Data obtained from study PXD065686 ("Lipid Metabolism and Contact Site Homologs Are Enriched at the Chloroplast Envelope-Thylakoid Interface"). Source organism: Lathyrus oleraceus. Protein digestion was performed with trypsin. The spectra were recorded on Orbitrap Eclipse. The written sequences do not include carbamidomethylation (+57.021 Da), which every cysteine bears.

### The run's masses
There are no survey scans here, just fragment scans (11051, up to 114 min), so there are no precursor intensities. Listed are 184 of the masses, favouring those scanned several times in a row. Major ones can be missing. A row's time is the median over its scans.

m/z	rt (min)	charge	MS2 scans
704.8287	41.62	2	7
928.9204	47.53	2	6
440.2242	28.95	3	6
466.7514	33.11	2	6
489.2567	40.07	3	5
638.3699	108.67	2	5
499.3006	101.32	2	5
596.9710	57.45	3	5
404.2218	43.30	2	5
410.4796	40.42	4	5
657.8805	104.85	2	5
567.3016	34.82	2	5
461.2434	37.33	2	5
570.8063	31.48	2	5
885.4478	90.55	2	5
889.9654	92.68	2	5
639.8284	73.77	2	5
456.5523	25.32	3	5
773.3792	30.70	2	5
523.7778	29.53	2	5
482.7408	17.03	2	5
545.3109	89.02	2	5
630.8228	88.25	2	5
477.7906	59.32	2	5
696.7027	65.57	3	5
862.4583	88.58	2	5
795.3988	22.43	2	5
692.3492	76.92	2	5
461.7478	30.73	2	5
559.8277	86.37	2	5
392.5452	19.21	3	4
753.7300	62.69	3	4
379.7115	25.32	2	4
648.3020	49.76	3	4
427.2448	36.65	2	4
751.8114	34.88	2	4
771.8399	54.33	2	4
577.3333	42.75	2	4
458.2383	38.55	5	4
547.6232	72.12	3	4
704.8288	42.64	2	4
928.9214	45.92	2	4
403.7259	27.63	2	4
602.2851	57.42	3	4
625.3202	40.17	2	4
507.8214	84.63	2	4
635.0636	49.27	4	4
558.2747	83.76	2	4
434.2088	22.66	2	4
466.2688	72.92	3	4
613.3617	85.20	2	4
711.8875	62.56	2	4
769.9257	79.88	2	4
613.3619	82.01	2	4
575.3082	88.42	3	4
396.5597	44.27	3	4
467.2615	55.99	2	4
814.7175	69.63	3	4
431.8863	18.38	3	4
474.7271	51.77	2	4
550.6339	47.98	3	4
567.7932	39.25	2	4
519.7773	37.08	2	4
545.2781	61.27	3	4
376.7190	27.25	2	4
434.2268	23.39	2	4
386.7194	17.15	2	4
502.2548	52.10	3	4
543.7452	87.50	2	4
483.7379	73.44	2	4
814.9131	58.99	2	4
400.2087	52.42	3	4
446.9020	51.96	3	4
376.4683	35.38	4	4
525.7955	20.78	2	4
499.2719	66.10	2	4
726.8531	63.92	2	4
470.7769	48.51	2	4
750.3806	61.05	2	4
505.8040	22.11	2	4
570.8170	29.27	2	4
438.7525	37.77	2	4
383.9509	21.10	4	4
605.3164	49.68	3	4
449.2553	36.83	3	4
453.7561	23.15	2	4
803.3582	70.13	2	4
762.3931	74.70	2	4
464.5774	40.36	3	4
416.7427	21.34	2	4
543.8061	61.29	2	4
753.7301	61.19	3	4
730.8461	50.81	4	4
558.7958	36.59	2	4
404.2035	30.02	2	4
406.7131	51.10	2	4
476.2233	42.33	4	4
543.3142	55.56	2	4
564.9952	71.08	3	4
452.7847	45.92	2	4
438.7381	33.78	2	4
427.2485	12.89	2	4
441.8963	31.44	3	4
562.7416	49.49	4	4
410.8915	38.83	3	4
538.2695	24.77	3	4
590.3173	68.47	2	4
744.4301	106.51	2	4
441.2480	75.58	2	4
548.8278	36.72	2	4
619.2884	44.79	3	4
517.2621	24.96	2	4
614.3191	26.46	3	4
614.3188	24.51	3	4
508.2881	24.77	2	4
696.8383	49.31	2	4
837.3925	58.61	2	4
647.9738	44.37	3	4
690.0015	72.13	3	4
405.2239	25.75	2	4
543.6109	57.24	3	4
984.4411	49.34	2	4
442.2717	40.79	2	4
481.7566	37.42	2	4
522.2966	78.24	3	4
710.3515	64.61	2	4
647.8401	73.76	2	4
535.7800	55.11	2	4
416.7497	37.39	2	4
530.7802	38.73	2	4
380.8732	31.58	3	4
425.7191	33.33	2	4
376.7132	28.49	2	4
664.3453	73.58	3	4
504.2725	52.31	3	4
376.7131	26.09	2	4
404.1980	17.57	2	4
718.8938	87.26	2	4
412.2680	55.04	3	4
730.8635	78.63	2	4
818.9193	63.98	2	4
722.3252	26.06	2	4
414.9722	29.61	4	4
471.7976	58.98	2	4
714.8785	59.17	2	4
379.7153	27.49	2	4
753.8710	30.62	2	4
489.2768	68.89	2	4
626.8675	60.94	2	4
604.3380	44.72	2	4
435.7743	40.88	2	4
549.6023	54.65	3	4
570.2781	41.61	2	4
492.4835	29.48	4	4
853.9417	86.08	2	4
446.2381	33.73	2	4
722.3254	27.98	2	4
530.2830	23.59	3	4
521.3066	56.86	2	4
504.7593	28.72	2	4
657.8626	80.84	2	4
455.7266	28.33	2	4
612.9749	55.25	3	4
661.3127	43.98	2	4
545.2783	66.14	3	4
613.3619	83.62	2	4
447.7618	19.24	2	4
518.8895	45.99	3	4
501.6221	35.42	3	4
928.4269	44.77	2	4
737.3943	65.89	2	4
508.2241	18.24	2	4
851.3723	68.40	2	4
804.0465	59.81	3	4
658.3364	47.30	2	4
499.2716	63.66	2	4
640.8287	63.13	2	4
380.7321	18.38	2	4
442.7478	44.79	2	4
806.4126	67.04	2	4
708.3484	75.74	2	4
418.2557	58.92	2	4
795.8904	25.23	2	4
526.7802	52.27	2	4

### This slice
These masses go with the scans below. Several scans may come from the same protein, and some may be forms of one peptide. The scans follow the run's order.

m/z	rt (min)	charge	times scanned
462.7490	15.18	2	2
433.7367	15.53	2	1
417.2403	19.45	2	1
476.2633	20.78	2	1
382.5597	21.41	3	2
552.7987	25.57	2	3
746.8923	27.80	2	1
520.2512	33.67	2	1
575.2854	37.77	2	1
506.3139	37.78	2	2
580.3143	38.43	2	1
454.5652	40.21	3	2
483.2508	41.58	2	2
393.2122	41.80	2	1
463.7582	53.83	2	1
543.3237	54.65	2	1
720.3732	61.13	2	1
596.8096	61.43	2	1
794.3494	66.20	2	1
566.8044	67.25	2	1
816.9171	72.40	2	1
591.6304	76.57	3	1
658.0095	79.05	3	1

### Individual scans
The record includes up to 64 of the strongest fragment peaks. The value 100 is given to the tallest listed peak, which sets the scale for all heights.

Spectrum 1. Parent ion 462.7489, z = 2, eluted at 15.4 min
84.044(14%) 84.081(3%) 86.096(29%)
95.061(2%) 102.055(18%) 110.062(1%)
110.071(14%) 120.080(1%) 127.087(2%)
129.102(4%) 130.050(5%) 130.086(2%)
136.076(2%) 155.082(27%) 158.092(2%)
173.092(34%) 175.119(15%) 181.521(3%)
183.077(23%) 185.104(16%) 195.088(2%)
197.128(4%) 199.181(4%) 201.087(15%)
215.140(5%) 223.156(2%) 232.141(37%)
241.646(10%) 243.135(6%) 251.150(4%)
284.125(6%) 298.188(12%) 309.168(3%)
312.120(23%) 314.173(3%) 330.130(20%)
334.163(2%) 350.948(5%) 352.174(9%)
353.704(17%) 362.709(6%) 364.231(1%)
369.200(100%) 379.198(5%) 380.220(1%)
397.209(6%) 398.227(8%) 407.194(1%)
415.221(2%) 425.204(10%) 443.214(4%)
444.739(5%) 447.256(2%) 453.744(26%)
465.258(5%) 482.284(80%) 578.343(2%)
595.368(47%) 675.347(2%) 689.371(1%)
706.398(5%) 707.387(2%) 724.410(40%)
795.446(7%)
Hits:
1. EAELIHGR (high, 99%)
Identified fragments: 369.200 y3; 482.284 y4; 595.368 y5; 724.410 y6; 232.141 y2; 173.092 a2; 86.096 Imm-L/I; 453.744 parent-H2O²⁺; 183.077 b2-H2O; 312.120 b3-H2O; 330.130 b3; 102.055 a1; 353.704 y6-H2O²⁺; 175.119 y1; 201.087 b2; 84.044 Imm-E-H2O; 110.071 Imm-H; 298.188 y5²⁺; 241.646 y4²⁺; 425.204 b4-H2O; 352.174 y3-NH3; 398.227 y7²⁺; 795.446 y7; 362.709 y6²⁺; 243.135 internal EL; 215.140 internal EL-CO; 465.258 y4-NH3; 706.398 y6-H2O; 443.214 b4; 251.150 internal IH; 314.173 internal AEL; 223.156 internal IH-CO; 578.343 y5-NH3; 195.088 internal HG; 675.347 b6-H2O; 707.387 y6-NH3; 415.221 a4; 158.092 y1-NH3

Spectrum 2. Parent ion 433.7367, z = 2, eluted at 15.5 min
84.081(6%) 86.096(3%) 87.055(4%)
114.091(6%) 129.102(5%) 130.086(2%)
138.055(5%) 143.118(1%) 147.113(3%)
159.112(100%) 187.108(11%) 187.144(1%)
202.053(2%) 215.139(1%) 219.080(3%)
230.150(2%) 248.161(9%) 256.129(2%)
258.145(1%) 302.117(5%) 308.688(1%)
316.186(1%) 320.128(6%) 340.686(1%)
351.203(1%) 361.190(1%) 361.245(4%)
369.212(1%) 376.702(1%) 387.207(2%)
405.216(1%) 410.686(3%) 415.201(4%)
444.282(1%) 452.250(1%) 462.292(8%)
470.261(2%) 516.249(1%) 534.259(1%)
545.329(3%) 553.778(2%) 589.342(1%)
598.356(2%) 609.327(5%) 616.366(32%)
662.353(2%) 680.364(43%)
Hits:
1. SVAM[Oxidation]TITK (high, 99%)
Identified fragments: 159.112 a2; 680.364 y6; 616.366 y6-CH4SO; 187.108 b2; 248.161 y2; 462.292 y4; 320.128 internal AM[Oxidation]T; 84.081 Imm-K-NH3; 609.327 y5; 302.117 internal AM[Oxidation]T-H2O; 129.102 y1-H2O; 361.245 y3; 147.113 y1; 219.080 internal AM[Oxidation]; 545.329 y5-CH4SO; 86.096 Imm-L/I; 130.086 y1-NH3; 662.353 y6-H2O; 230.150 a3; 258.145 b3; 444.282 y4-H2O; 316.186 internal TIT; 308.688 y6-CH4SO²⁺; 340.686 y6²⁺; 215.139 internal TI; 187.144 internal TI-CO

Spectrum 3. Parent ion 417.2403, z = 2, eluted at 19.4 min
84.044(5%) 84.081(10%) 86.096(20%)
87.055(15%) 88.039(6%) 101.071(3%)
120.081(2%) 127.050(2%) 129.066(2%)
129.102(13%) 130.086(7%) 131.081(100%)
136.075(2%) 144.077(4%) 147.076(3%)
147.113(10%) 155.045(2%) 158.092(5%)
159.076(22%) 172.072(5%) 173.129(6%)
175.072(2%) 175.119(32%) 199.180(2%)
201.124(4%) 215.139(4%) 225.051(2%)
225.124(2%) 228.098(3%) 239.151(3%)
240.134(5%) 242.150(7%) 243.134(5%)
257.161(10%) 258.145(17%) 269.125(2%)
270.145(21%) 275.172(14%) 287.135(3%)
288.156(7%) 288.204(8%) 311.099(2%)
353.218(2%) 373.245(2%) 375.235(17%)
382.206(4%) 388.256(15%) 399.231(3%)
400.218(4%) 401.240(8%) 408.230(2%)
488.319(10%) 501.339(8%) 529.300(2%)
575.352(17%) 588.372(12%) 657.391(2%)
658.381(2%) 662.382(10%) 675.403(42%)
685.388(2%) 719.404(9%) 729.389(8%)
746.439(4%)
Hits:
1. SASSLLQK (high, 99%)
Identified fragments: 131.081 a2; 675.403 y6; 159.076 b2; 270.145 internal SSL-H2O; 86.096 Imm-L/I; 258.145 y2-NH3; 388.256 y3; 275.172 y2; 129.102 y1-H2O; 588.372 y5; 257.161 y2-H2O; 84.081 Imm-K-NH3; 147.113 y1; 501.339 y4; 401.240 internal SSLL; 288.156 internal SSL; 130.086 y1-NH3; 242.150 internal LQ; 173.129 internal SL-CO; 84.044 Imm-Q-NH3; 201.124 internal SL; 746.439 y7; 101.071 Imm-Q; 228.098 b3-H2O; 147.076 internal SS-CO; 658.381 y6-NH3; 175.072 internal SS; 657.391 y6-H2O

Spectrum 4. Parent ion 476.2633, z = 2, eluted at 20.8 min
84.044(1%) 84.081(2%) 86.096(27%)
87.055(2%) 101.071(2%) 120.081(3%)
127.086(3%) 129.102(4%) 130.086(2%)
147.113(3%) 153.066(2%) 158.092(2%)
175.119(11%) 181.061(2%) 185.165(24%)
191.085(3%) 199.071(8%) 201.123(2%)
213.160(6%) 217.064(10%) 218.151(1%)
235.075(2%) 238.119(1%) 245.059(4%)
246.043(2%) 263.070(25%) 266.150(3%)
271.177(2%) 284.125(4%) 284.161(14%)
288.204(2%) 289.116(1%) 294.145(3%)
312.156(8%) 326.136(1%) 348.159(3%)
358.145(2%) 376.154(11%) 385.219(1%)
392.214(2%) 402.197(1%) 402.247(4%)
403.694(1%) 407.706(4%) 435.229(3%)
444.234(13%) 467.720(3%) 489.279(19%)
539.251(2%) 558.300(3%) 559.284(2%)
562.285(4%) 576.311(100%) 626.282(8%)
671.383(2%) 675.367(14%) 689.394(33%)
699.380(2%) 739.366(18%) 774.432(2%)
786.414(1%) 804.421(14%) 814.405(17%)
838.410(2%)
Hits:
1. LVLSM[Oxidation]SASK (high, 98%)
Identified fragments: 86.096 Imm-L/I; 185.165 a2; 739.366 y7; 675.367 y7-CH4SO; 626.282 y6; 213.160 b2; 562.285 y6-CH4SO; 129.102 y1-H2O; 147.113 y1; 84.081 Imm-K-NH3; 774.432 y8-CH4SO; 392.214 y4; 130.086 y1-NH3; 539.251 y5
Probably mixed in: M[Oxidation]DISSNIR (2+, m/z 476.23): 175.119 y1; 263.070 b2; 288.204 y2; 376.154 b3; 402.247 y3; 489.279 y4; 576.311 y5; 689.394 y6; 804.421 y7

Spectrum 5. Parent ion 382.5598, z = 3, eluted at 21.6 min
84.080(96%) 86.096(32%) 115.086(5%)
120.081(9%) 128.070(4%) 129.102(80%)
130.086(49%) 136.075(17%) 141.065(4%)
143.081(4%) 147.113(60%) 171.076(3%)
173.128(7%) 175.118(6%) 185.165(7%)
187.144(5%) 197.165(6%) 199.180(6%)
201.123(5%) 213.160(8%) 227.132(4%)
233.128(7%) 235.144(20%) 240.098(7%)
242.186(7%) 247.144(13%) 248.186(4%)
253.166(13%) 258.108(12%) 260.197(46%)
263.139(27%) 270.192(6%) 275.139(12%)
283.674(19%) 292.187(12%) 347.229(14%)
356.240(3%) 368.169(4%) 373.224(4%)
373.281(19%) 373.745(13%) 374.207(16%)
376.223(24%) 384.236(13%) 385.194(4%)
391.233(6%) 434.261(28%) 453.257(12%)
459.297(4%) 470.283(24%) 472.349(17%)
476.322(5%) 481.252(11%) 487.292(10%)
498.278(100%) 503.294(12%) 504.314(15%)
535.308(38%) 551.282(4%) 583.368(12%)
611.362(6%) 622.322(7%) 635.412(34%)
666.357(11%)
Hits:
1. IRNNLTSSLK (high, 99%)
Identified fragments: 498.278 b4; 84.080 Imm-K-NH3; 129.102 y1-H2O; 147.113 y1; 130.086 y1-NH3; 260.197 y2; 535.308 y5; 86.096 Imm-L/I; 434.261 y4; 470.283 a4; 347.229 y3; 253.166 b2-NH3; 384.236 b3; 583.368 a5; 481.252 b4-NH3; 242.186 y2-H2O; 611.362 b5; 270.192 b2; 385.194 internal RNN; 356.240 a3

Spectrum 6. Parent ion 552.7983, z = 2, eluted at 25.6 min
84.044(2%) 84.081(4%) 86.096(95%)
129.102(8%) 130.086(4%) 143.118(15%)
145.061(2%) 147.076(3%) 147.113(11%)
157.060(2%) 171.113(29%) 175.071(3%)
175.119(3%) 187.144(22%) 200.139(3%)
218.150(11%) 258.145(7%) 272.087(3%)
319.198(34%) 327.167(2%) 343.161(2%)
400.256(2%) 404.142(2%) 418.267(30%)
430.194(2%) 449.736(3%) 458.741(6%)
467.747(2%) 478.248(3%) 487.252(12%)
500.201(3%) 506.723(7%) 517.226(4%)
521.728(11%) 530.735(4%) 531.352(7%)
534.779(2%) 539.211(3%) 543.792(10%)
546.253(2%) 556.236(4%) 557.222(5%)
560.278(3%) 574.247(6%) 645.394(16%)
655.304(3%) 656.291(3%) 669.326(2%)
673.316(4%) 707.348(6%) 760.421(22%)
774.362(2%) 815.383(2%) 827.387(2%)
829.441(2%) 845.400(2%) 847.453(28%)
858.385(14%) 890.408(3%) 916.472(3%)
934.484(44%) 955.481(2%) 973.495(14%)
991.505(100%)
Hits:
1. IGSSDNIVTAK (high, 99%)
Identified fragments: 991.505 y10; 86.096 Imm-L/I; 934.484 y9; 319.198 y3; 418.267 y4; 171.113 b2; 847.453 y8; 760.421 y7; 645.394 y6; 143.118 a2; 973.495 y10-H2O; 487.252 y10-H2O²⁺; 147.113 y1; 218.150 y2; 543.792 parent-H2O²⁺; 129.102 y1-H2O; 531.352 y5; 258.145 b3; 458.741 y9-H2O²⁺; 574.247 b6; 557.222 b6-NH3; 130.086 y1-NH3; 84.081 Imm-K-NH3; 556.236 b6-H2O; 147.076 internal SS-CO; 175.071 internal SS; 916.472 y9-H2O; 200.139 y2-H2O; 157.060 internal SS-H2O; 430.194 internal SDNI; 400.256 y4-H2O; 145.061 internal GS; 343.161 internal DNI; 404.142 internal SSDN; 829.441 y8-H2O; 546.253 a6; 467.747 y9²⁺; 327.167 b4-H2O; 669.326 b7-H2O

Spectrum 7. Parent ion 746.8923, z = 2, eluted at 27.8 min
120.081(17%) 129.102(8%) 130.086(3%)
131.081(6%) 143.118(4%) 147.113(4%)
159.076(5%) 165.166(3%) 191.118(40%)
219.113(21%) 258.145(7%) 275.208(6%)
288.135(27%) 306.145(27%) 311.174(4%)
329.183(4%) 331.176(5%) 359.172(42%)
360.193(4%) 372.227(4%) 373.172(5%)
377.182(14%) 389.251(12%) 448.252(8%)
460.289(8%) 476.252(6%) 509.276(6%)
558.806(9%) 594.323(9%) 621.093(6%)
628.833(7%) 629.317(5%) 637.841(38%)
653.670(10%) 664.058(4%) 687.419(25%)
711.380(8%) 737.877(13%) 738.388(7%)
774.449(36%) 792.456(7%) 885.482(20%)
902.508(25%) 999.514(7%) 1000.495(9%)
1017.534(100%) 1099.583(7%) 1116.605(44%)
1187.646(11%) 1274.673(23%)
Hits:
1. AFSAVDQSGGLANKK (high, 99%)
Identified fragments: 1017.534 y10; 1116.605 y11; 359.172 b4-H2O; 191.118 a2; 637.841 y13²⁺; 774.449 y8; 288.135 b3-H2O; 306.145 b3; 902.508 y9; 687.419 y7; 1274.673 y13; 219.113 b2; 885.482 y9-NH3; 120.081 Imm-F; 377.182 b4; 389.251 y3; 1187.646 y12; 594.323 y12²⁺; 558.806 y11²⁺; 460.289 y4; 711.380 y14²⁺; 129.102 y1-H2O; 628.833 y13-H2O²⁺; 1099.583 y11-NH3; 258.145 internal SAV; 509.276 y10²⁺; 275.208 y2; 131.081 internal SA-CO; 476.252 b5; 373.172 internal SAVD; 159.076 internal SA; 147.113 y1; 372.227 y3-NH3; 130.086 y1-NH3

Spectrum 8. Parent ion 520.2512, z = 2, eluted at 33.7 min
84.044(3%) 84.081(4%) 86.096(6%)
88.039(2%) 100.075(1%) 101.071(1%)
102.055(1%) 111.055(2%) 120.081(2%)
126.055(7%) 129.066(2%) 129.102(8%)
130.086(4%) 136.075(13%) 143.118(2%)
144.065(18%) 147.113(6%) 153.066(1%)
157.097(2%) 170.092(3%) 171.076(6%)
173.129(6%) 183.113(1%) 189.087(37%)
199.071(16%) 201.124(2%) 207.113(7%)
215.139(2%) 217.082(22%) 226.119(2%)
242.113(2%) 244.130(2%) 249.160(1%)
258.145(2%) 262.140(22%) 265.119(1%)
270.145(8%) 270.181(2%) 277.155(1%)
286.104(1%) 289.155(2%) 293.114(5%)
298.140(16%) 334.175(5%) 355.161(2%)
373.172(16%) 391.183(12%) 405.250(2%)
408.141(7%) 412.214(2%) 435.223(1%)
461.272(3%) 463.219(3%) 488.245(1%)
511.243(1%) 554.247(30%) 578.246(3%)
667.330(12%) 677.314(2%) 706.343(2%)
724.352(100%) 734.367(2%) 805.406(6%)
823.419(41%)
Hits:
1. DTVGLYEDK (high, 99%)
Identified fragments: 724.352 y6; 823.419 y7; 189.087 a2; 554.247 y4; 262.140 y2; 217.082 b2; 199.071 b2-H2O; 373.172 b4; 298.140 b3-H2O; 136.075 Imm-Y; 667.330 y5; 391.183 y3; 129.102 y1-H2O; 408.141 internal YED; 147.113 y1; 173.129 internal TV-CO; 805.406 y7-H2O; 86.096 Imm-L/I; 293.114 internal YE; 334.175 internal GLY; 84.081 Imm-K-NH3; 130.086 y1-NH3; 84.044 Imm-E-H2O; 463.219 internal GLYE; 244.130 y2-H2O; 355.161 b4-H2O; 258.145 internal TVG; 412.214 y7²⁺; 88.039 a1; 706.343 y6-H2O; 201.124 internal TV; 157.097 internal VG; 270.181 internal VGL; 249.160 internal LY-CO; 265.119 internal YE-CO; 102.055 Imm-E; 277.155 internal LY; 511.243 parent-H2O²⁺; 183.113 internal TV-H2O

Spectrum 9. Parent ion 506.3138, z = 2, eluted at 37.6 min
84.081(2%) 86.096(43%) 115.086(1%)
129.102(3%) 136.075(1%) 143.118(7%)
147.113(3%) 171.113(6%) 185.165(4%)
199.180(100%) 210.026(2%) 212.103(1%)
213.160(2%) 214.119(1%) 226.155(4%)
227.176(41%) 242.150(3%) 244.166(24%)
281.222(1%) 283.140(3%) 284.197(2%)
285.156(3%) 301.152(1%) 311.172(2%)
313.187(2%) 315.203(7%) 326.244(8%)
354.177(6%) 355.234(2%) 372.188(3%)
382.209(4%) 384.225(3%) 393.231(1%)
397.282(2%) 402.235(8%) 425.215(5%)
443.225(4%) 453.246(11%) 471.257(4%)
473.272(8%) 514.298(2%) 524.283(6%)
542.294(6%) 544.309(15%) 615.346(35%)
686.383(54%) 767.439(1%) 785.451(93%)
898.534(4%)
Hits:
1. LIVAAAASAPK (high, 99%)
Identified fragments: 199.180 a2; 785.451 y9; 686.383 y8; 86.096 Imm-L/I; 227.176 b2; 615.346 y7; 244.166 y2; 544.309 y6; 402.235 y4; 326.244 b3; 473.272 y5; 315.203 y3; 143.118 internal VA-CO; 171.113 internal VA; 898.534 y10; 226.155 y2-H2O; 185.165 internal IV-CO; 242.150 internal VAA; 384.225 y4-H2O; 129.102 y1-H2O; 285.156 internal AAAA; 147.113 y1; 397.282 b4; 313.187 internal VAAA; 284.197 internal IVA; 84.081 Imm-K-NH3; 213.160 internal IV; 355.234 internal IVAA; 767.439 y9-H2O; 214.119 internal AAA; 301.152 internal AAAS; 393.231 y9²⁺

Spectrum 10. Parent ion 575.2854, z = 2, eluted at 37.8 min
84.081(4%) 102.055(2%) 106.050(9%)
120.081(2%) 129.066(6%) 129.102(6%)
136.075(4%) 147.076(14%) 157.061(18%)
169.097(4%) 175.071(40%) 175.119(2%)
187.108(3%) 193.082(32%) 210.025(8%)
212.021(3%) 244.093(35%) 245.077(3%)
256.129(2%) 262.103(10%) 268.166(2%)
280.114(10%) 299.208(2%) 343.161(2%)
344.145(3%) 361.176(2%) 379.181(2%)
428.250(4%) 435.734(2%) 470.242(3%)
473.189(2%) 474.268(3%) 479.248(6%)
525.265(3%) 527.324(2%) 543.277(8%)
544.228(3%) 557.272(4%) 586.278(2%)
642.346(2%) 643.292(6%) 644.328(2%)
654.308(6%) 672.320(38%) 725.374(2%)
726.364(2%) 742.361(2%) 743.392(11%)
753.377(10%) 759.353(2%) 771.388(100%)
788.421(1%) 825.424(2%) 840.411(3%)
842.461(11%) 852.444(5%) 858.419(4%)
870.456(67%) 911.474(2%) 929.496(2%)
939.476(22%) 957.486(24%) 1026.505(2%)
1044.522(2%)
Hits:
1. KGLEDEVVSSS (high, 99%)
Identified fragments: 771.388 b7; 870.456 b8; 175.071 y2-H2O; 672.320 b6; 193.082 y2; 957.486 b9; 939.476 b9-H2O; 743.392 a7; 842.461 a8; 262.103 y3-H2O; 280.114 y3; 753.377 b7-H2O; 106.050 y1; 543.277 b5; 479.248 b9²⁺; 654.308 b6-H2O; 852.444 b8-H2O; 428.250 b4; 169.097 b2-NH3; 84.081 Imm-K-NH3; 470.242 b9-H2O²⁺; 344.145 internal DEV; 245.077 internal ED; 525.265 b5-H2O; 187.108 internal VS; 1044.522 b10; 929.496 a9; 473.189 internal EDEV; 299.208 b3; 644.328 a6; 379.181 y4; 1026.505 b10-H2O; 435.734 b8²⁺; 102.055 Imm-E

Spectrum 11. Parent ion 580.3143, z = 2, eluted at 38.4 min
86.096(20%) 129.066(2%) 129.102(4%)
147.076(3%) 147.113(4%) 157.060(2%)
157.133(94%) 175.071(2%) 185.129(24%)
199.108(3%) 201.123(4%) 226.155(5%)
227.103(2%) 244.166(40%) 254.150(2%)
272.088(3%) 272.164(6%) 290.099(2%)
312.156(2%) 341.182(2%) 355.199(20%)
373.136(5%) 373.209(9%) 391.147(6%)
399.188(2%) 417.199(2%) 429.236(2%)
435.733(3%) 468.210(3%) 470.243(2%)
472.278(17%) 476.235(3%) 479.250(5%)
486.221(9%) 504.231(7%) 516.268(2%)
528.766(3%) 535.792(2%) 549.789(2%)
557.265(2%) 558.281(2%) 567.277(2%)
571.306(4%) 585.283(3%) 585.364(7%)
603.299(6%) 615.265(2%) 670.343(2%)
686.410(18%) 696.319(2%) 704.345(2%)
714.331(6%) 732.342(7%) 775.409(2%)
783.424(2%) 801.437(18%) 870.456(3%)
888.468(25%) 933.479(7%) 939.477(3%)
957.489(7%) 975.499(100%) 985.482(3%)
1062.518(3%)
Hits:
1. ALSSDTIVEPK (high, 99%)
Identified fragments: 975.499 y9; 157.133 a2; 244.166 y2; 888.468 y8; 185.129 b2; 355.199 y3-H2O; 86.096 Imm-L/I; 801.437 y7; 686.410 y6; 472.278 y4; 373.209 y3; 585.364 y5; 957.489 y9-H2O; 272.164 b3; 391.147 internal SSDT; 226.155 y2-H2O; 479.250 y9-H2O²⁺; 201.123 internal LS; 129.102 y1-H2O; 571.306 parent-H2O²⁺; 147.113 y1; 272.088 internal SSD-H2O; 199.108 internal EP-CO; 147.076 internal SS-CO; 435.733 y8-H2O²⁺; 870.456 y8-H2O; 227.103 internal EP; 175.071 internal SS; 341.182 b4-H2O; 535.792 y10-H2O²⁺; 670.343 b7-H2O; 290.099 internal SSD; 157.060 internal SS-H2O; 254.150 b3-H2O; 429.236 internal DTIV; 417.199 internal SDTI; 783.424 y7-H2O

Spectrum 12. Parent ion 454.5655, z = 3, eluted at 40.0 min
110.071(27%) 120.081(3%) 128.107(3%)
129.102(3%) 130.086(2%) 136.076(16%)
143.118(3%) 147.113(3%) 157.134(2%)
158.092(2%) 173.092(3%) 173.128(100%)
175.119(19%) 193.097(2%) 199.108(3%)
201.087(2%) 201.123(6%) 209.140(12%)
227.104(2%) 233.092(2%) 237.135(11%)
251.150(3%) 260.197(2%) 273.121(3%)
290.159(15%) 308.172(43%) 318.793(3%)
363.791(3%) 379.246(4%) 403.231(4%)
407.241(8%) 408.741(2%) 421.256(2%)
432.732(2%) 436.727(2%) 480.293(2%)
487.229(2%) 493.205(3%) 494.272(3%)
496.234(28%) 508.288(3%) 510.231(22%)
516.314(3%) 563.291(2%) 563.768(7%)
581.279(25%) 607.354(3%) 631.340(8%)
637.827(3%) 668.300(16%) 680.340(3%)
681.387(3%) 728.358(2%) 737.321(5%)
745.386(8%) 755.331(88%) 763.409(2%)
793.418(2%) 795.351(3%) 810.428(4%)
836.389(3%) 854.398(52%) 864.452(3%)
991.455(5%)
Hits:
1. SLGLHVSSAGYDR (high, 99%)
Identified fragments: 173.128 a2; 755.331 y7; 854.398 y8; 308.172 internal GLH; 496.234 y9²⁺; 110.071 Imm-H; 510.231 y4; 175.119 y1; 136.076 Imm-Y; 668.300 y6; 209.140 internal HV-CO; 237.135 internal HV; 407.241 internal GLHV; 201.123 b2; 737.321 y7-H2O; 991.455 y9; 637.827 y12²⁺; 508.288 b5; 836.389 y8-H2O; 273.121 y2-NH3; 251.150 internal LH; 607.354 b6; 493.205 y4-NH3; 487.229 y9-H2O²⁺; 763.409 b8-H2O; 421.256 internal LGLH; 480.293 a5; 158.092 y1-NH3

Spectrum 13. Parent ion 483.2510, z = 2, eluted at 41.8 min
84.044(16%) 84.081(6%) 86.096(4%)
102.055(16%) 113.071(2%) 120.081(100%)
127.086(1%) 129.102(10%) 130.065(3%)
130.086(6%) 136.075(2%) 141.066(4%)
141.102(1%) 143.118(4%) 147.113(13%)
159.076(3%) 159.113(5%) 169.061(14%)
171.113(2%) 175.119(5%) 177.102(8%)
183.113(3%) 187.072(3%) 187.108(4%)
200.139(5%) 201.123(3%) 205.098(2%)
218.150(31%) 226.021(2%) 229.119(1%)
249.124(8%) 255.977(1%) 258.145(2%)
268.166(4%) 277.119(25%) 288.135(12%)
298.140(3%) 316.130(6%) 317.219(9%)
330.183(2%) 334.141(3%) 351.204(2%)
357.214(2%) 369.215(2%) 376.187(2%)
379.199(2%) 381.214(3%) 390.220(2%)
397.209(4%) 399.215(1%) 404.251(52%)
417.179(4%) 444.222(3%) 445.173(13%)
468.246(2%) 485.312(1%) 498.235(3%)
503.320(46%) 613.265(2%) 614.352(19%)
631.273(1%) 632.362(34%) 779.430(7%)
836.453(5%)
Hits:
1. EGFEVSVAK (high, 99%)
Identified fragments: 120.081 Imm-F; 404.251 y4; 503.320 y5; 632.362 y6; 218.150 y2; 277.119 internal FE; 614.352 y6-H2O; 84.044 Imm-E-H2O; 102.055 a1; 169.061 b2-H2O; 147.113 y1; 445.173 b4-H2O; 129.102 y1-H2O; 317.219 y3; 177.102 internal GF-CO; 249.124 internal FE-CO; 779.430 y7; 84.081 Imm-K-NH3; 130.086 y1-NH3; 316.130 b3-H2O; 200.139 y2-H2O; 159.113 internal VS-CO; 836.453 y8; 187.108 internal VS; 143.118 internal VA-CO; 381.214 y7-H2O²⁺; 187.072 b2; 159.076 a2; 201.123 y2-NH3; 334.141 b3; 258.145 internal SVA; 390.220 y7²⁺; 376.187 internal FEV; 205.098 internal GF; 357.214 internal VSVA; 171.113 internal VA; 229.119 internal EV; 485.312 y5-H2O; 631.273 b6-H2O

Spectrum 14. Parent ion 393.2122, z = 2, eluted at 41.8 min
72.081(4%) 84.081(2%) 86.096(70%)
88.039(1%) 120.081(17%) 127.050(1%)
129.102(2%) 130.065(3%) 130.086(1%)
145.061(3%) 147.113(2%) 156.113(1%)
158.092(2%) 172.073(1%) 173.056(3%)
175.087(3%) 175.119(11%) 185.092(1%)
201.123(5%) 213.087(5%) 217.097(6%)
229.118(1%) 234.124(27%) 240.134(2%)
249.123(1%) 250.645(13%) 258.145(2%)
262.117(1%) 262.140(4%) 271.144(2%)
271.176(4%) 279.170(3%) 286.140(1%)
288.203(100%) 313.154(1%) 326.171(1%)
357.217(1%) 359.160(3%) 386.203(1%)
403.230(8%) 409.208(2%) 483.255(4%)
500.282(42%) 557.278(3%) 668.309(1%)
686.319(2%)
Hits:
1. DGIPDIR (high, 99%)
Identified fragments: 288.203 y2; 86.096 Imm-L/I; 500.282 y4; 250.645 y4²⁺; 175.119 y1; 403.230 y3; 201.123 internal DI-CO; 213.087 internal PD; 271.176 y2-NH3; 483.255 y4-NH3; 173.056 b2; 145.061 a2; 258.145 a3; 158.092 y1-NH3; 229.118 internal DI; 326.171 internal IPD; 286.140 b3; 185.092 internal PD-CO; 88.039 a1; 386.203 y3-NH3

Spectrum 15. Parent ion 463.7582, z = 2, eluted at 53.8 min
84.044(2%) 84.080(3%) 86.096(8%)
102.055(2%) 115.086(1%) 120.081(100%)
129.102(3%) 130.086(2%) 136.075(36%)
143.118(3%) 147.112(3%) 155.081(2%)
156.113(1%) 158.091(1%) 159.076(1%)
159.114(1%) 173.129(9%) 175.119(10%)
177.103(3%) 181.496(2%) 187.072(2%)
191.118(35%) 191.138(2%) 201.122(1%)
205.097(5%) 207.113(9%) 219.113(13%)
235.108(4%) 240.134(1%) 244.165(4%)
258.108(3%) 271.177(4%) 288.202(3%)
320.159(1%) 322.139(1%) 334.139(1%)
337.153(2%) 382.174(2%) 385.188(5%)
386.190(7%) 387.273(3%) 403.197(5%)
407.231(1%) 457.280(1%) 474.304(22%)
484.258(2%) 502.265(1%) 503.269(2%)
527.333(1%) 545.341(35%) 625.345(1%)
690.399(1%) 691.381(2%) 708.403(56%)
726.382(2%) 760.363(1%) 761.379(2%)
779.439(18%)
Hits:
1. FAYASVIR (high, 99%)
Identified fragments: 120.081 Imm-F; 708.403 y6; 136.075 Imm-Y; 545.341 y5; 191.118 a2; 474.304 y4; 779.439 y7; 219.113 b2; 175.119 y1; 207.113 internal AY-CO; 86.096 Imm-L/I; 271.177 y2-NH3; 235.108 internal AY; 387.273 y3; 288.202 y2; 691.381 y6-NH3; 382.174 b3; 690.399 y6-H2O; 527.333 y5-H2O; 457.280 y4-NH3; 159.076 internal AS; 158.091 y1-NH3; 322.139 internal YAS

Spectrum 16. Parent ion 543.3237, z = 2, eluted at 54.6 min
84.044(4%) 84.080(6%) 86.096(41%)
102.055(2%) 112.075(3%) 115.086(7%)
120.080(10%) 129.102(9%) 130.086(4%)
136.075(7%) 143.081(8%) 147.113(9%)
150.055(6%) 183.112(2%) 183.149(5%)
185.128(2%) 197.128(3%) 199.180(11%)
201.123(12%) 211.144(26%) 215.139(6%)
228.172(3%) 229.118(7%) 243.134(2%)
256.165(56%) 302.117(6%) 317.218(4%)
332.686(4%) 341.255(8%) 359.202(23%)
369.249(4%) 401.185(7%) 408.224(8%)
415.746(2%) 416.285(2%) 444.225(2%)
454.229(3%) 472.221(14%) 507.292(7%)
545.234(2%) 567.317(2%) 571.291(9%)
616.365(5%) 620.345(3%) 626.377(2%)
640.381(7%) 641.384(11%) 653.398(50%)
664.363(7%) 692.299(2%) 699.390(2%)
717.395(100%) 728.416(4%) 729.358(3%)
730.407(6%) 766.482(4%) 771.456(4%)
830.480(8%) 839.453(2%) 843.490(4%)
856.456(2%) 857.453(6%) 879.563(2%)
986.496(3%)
Hits:
1. AALIPGM[Oxidation]VAVK (high, 99%)
Identified fragments: 717.395 y7; 256.165 b3; 653.398 y7-CH4SO; 86.096 Imm-L/I; 211.144 internal IP; 359.202 y7²⁺; 472.221 internal PGM[Oxidation]VA; 571.291 internal PGM[Oxidation]VAV; 129.102 y1-H2O; 147.113 y1; 830.480 y8; 341.255 a4; 143.081 b2; 115.086 a2; 401.185 internal PGM[Oxidation]V; 302.117 internal PGM[Oxidation]; 84.080 Imm-K-NH3; 183.149 internal IP-CO; 130.086 y1-NH3; 369.249 b4; 317.218 y3; 766.482 y8-CH4SO; 620.345 y6; 228.172 a3; 185.128 internal AL; 416.285 y4; 415.746 y8²⁺; 879.563 y9-CH4SO

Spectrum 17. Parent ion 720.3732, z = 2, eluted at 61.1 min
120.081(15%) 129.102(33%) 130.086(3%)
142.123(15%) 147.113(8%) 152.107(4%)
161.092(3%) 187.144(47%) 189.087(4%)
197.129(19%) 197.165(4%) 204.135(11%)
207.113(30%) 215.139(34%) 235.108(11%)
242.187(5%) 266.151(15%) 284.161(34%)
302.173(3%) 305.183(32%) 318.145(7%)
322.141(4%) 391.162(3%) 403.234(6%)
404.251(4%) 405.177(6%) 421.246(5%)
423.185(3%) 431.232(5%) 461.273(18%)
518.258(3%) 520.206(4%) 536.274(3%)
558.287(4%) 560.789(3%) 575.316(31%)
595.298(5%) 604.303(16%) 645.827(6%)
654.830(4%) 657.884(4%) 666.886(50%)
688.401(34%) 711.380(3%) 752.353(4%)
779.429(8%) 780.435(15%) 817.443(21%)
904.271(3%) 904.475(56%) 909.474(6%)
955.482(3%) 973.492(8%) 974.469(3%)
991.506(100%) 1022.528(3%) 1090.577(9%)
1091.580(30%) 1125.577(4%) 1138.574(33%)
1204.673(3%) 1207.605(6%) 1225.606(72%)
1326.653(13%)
Hits:
1. ITSFSSEINGVTGK (high, 99%)
Identified fragments: 991.506 y10; 1225.606 y12; 904.475 y9; 187.144 a2; 284.161 b3-H2O; 215.139 b2; 688.401 y7; 1138.574 y11; 129.102 y1-H2O; 305.183 y3; 575.316 y6; 207.113 internal SF-CO; 817.443 y8; 197.129 b2-H2O; 461.273 y5; 604.303 y12-H2O²⁺; 120.081 Imm-F; 1326.653 y13; 204.135 y2; 235.108 internal SF; 147.113 y1; 973.492 y10-H2O; 1207.605 y12-H2O; 431.232 b4-H2O; 558.287 y6-NH3; 322.141 internal SFS; 404.251 y4; 189.087 internal TS; 752.353 b7; 654.830 y13-H2O²⁺; 560.789 y11-H2O²⁺; 518.258 b5-H2O; 302.173 b3; 161.092 internal TS-CO; 130.086 y1-NH3; 423.185 internal TSFS; 536.274 b5

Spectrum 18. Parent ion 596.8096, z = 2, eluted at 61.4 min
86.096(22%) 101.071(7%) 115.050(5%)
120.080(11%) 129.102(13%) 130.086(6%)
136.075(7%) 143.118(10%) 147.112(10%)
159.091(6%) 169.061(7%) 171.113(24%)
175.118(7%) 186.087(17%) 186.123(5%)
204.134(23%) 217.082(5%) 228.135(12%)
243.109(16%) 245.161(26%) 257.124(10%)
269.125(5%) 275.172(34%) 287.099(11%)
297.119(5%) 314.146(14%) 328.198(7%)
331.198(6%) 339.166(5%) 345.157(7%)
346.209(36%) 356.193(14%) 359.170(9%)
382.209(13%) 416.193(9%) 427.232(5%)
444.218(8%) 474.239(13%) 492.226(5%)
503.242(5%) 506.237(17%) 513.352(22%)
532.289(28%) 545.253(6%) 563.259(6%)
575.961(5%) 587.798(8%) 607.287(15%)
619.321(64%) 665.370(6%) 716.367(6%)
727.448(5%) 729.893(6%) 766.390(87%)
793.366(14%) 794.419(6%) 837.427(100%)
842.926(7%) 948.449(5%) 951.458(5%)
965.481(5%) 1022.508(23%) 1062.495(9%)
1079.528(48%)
Hits:
1. LGGQAFSWAAGK (high, 99%)
Identified fragments: 837.427 y8; 766.390 y7; 619.321 y6; 1079.528 y11; 346.209 y4; 275.172 y3; 532.289 y5; 171.113 b2; 1022.508 y10; 204.134 y2; 86.096 Imm-L/I; 186.087 internal GQ; 243.109 internal GGQ; 356.193 b4; 314.146 internal GGQA; 129.102 y1-H2O; 474.239 y9-H2O²⁺; 228.135 b3; 120.080 Imm-F; 147.112 y1; 257.124 internal GQA; 143.118 a2; 416.193 internal SWAA; 1062.495 y11-NH3; 328.198 y4-H2O; 101.071 Imm-Q; 345.157 internal SWA; 130.086 y1-NH3; 159.091 Imm-W; 115.050 internal GG; 965.481 y9; 427.232 b5; 492.226 internal AFSW; 339.166 b4-NH3; 186.123 y2-H2O; 503.242 y10-NH3²⁺

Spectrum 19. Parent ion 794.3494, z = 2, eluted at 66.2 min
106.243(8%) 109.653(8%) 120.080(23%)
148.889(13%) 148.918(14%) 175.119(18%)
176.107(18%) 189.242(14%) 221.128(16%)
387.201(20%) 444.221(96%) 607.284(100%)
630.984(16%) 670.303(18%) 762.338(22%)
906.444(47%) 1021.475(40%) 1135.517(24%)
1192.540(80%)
Hits:
1. FTM[Oxidation]GNDLWYGPDR (high, 99%)
Identified fragments: 607.284 y5; 444.221 y4; 1192.540 y10; 906.444 y7; 1021.475 y8; 1135.517 y9; 120.080 Imm-F; 387.201 y3; 175.119 y1; 221.128 a2

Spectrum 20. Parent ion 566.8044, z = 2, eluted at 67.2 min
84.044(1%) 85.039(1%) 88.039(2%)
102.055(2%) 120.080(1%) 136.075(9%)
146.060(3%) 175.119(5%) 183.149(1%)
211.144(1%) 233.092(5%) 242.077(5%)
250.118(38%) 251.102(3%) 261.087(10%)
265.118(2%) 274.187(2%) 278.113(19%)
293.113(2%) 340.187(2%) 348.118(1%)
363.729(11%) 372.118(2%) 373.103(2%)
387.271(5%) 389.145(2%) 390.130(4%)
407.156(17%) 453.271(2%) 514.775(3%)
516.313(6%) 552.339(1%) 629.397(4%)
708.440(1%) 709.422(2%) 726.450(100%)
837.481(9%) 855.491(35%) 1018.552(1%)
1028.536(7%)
Hits:
1. NYEPLELVR (high, 99%)
Identified fragments: 726.450 y6; 250.118 a2; 855.491 y7; 278.113 b2; 407.156 b3; 363.729 y6²⁺; 261.087 b2-NH3; 136.075 Imm-Y; 837.481 y7-H2O; 516.313 y4; 387.271 y3; 175.119 y1; 629.397 y5; 390.130 b3-NH3; 340.187 internal EPL; 709.422 y6-NH3; 293.113 internal YE; 453.271 internal PLEL; 265.118 internal YE-CO; 274.187 y2; 389.145 b3-H2O; 102.055 Imm-E; 84.044 Imm-E-H2O; 183.149 internal PL-CO; 211.144 internal PL; 1018.552 y8; 552.339 internal PLELV; 708.440 y6-H2O

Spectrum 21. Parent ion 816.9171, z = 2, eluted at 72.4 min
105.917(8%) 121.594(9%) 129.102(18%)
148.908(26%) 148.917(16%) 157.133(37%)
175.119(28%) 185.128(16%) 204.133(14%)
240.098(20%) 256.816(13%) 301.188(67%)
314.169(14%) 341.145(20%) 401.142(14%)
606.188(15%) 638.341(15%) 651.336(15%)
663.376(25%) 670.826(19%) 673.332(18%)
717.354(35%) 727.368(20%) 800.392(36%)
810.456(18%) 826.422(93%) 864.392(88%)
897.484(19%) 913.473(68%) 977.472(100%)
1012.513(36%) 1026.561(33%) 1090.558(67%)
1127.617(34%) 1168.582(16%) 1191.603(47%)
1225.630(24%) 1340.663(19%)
Hits:
1. ALEQTLLM[Oxidation]DDNVVR (high, 99%)
Identified fragments: 977.472 y8; 864.392 y7; 913.473 y8-CH4SO; 1090.558 y9; 1191.603 y10; 157.133 a2; 800.392 y7-CH4SO; 717.354 y6; 1026.561 y9-CH4SO; 175.119 y1; 185.128 b2; 651.336 y11-H2O²⁺; 638.341 b6-H2O; 314.169 b3

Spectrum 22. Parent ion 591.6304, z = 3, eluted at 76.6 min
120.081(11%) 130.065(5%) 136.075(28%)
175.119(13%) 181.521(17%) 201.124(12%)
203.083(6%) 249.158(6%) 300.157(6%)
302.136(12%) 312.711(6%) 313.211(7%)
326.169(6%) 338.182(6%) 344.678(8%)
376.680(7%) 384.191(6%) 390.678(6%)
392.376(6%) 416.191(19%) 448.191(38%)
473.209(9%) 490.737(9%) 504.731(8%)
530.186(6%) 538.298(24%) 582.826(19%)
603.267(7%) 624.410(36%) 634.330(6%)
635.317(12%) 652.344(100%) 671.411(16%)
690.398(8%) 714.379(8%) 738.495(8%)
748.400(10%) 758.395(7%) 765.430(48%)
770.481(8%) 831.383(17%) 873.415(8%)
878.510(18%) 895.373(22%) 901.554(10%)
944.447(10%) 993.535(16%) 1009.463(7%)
Hits:
1. M[Oxidation]MKPM[Dioxidation]IDILNSLYR (very low, 30%)
2. M[Oxidation]M[Dioxidation]KPMIDILNSLYR (very low, 30%)
3. MM[Oxidation]KPM[Dioxidation]IDILNSLYR (very low, 25%)
The site of the modification is ambiguous.
Identified fragments (top candidate): 652.344 y5; 765.430 y6; 448.191 b7²⁺; 136.075 Imm-Y; 538.298 y4; 895.373 b7; 878.510 y7; 993.535 y8; 175.119 y1; 201.124 internal SL; 748.400 y6-NH3; 504.731 b8²⁺; 603.267 b5-CH4SO; 634.330 y5-H2O; 338.182 y2; 390.678 b6²⁺

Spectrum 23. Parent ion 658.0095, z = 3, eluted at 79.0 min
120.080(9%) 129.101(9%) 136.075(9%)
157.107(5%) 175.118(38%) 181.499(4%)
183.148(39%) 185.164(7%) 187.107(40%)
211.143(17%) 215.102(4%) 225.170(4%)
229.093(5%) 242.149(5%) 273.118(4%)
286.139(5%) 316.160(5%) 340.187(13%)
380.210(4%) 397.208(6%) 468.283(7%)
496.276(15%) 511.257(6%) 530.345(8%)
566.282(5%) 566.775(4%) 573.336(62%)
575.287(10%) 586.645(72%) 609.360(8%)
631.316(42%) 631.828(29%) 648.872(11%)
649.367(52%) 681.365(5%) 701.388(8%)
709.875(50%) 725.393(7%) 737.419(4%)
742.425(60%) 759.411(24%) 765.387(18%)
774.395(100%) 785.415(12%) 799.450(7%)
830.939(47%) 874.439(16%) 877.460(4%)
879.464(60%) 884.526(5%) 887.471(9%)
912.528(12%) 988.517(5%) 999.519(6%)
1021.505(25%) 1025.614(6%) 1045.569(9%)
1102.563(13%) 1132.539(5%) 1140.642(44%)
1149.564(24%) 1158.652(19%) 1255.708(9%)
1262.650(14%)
Hits:
1. DVPLEGVIQFDKPNSSAR (high, 99%)
Identified fragments: 774.395 y14²⁺; 586.645 y16³⁺; 879.464 y16²⁺; 709.875 y13²⁺; 830.939 y15²⁺; 631.316 y6; 187.107 a2; 183.148 internal PL-CO; 175.118 y1; 631.828 y11²⁺; 1021.505 y9; 1149.564 y10; 759.411 y7; 765.387 y14-H2O²⁺; 211.143 internal PL; 874.439 y8; 496.276 internal PLEGV; 1262.650 y11; 340.187 internal PLE; 575.287 y10²⁺; 120.080 Imm-F; 609.360 internal PLEGVI; 397.208 internal PLEG; 511.257 y9²⁺; 286.139 internal EGV; 566.282 y10-H2O²⁺; 157.107 y1-H2O; 316.160 y6²⁺; 681.365 y12²⁺; 1132.539 y10-NH3; 242.149 internal IQ; 215.102 b2; 380.210 y7²⁺; 566.775 y10-NH3²⁺

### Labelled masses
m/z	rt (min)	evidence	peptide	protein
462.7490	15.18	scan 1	EAELIHGR	Chlorophyll a-b binding protein, chloroplastic (A0A9D5BRN9)
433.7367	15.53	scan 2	SVAM[Oxidation]TITK	AB hydrolase-1 domain-containing protein (A0A9D4WPN5)
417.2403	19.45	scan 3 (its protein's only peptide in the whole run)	SASSLLQK	Uncharacterized protein (A0A9D4XBU1) (rests on one peptide)
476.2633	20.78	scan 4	LVLSM[Oxidation]SASK	quinol--cytochrome-c reductase (A0A9D4XW23)
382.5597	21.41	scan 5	IRNNLTSSLK	dihydrolipoyl dehydrogenase (A0A9D4X8H0)
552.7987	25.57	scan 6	IGSSDNIVTAK	dihydrolipoyl dehydrogenase (A0A9D4X8H0)
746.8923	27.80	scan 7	AFSAVDQSGGLANKK	Rhodanese domain-containing protein (A0A9D4WRC5)
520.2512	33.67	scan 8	DTVGLYEDK	Rhodanese domain-containing protein (A0A9D4WRC5)
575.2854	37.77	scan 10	KGLEDEVVSSS	Protein MITOFERRINLIKE 1 (A0A9D5BIA6)
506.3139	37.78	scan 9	LIVAAAASAPK	Chlorophyll a-b binding protein, chloroplastic (A0A9D5BRN9)
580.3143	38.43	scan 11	ALSSDTIVEPK	Homoserine kinase (A0A9D4Y642)
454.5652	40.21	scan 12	SLGLHVSSAGYDR	dihydrolipoyl dehydrogenase (A0A9D4X8H0)
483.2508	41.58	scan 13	EGFEVSVAK	dihydrolipoyl dehydrogenase (A0A9D4X8H0)
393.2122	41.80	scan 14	DGIPDIR	Rhodanese domain-containing protein (A0A9D4WRC5)
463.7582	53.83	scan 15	FAYASVIR	quinol--cytochrome-c reductase (A0A9D4XW23)
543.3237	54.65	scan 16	AALIPGM[Oxidation]VAVK	Homoserine kinase (A0A9D4Y642)
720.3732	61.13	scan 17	ITSFSSEINGVTGK	Rhodanese domain-containing protein (A0A9D4WRC5)
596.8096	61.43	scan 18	LGGQAFSWAAGK	Rhodanese domain-containing protein (A0A9D4WRC5)
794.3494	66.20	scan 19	FTM[Oxidation]GNDLWYGPDR	Lhcb3*1
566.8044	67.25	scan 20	NYEPLELVR	Homoserine kinase (A0A9D4Y642)
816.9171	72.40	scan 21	ALEQTLLM[Oxidation]DDNVVR	40S ribosomal protein S6 (A0A9D4ZS65)
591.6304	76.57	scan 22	M[Oxidation]MKPM[Dioxidation]IDILNSLYR (site uncertain)	AB hydrolase-1 domain-containing protein (A0A9D4WPN5)
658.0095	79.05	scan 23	DVPLEGVIQFDKPNSSAR	Transmembrane protein (A0A9D4W0B2)

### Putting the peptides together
- Scans 1 and 9: 2 peptides of Chlorophyll a-b binding protein, chloroplastic (KIW84_015744, A0A9D5BRN9). These scans cover residues 46-56 and 102-109 of its 260 residues.
- Scans 2 and 22: 2 peptides of AB hydrolase-1 domain-containing protein (KIW84_052192, A0A9D4WPN5). These scans cover residues 282-303 of its 462 residues.
- Scans 4 and 15: 2 peptides of quinol--cytochrome-c reductase (KIW84_033120, A0A9D4XW23). These scans cover residues 157-164 and 170-178 of its 308 residues.
- Scans 5, 6, 12 and 13: 4 peptides of dihydrolipoyl dehydrogenase (KIW84_040884, A0A9D4X8H0). These scans cover residues 149-161, 175-184, 205-215 and 461-469 of its 566 residues.
- Scans 7, 8, 14, 17 and 18: 5 peptides of Rhodanese domain-containing protein (KIW84_052980, A0A9D4WRC5). These scans cover residues 195-223, 267-275, 367-373 and 554-565 of its 618 residues.
- Scans 11, 16 and 20: 3 peptides of Homoserine kinase (KIW84_020019, A0A9D4Y642). These scans cover residues 208-216, 279-289 and 291-301 of its 378 residues.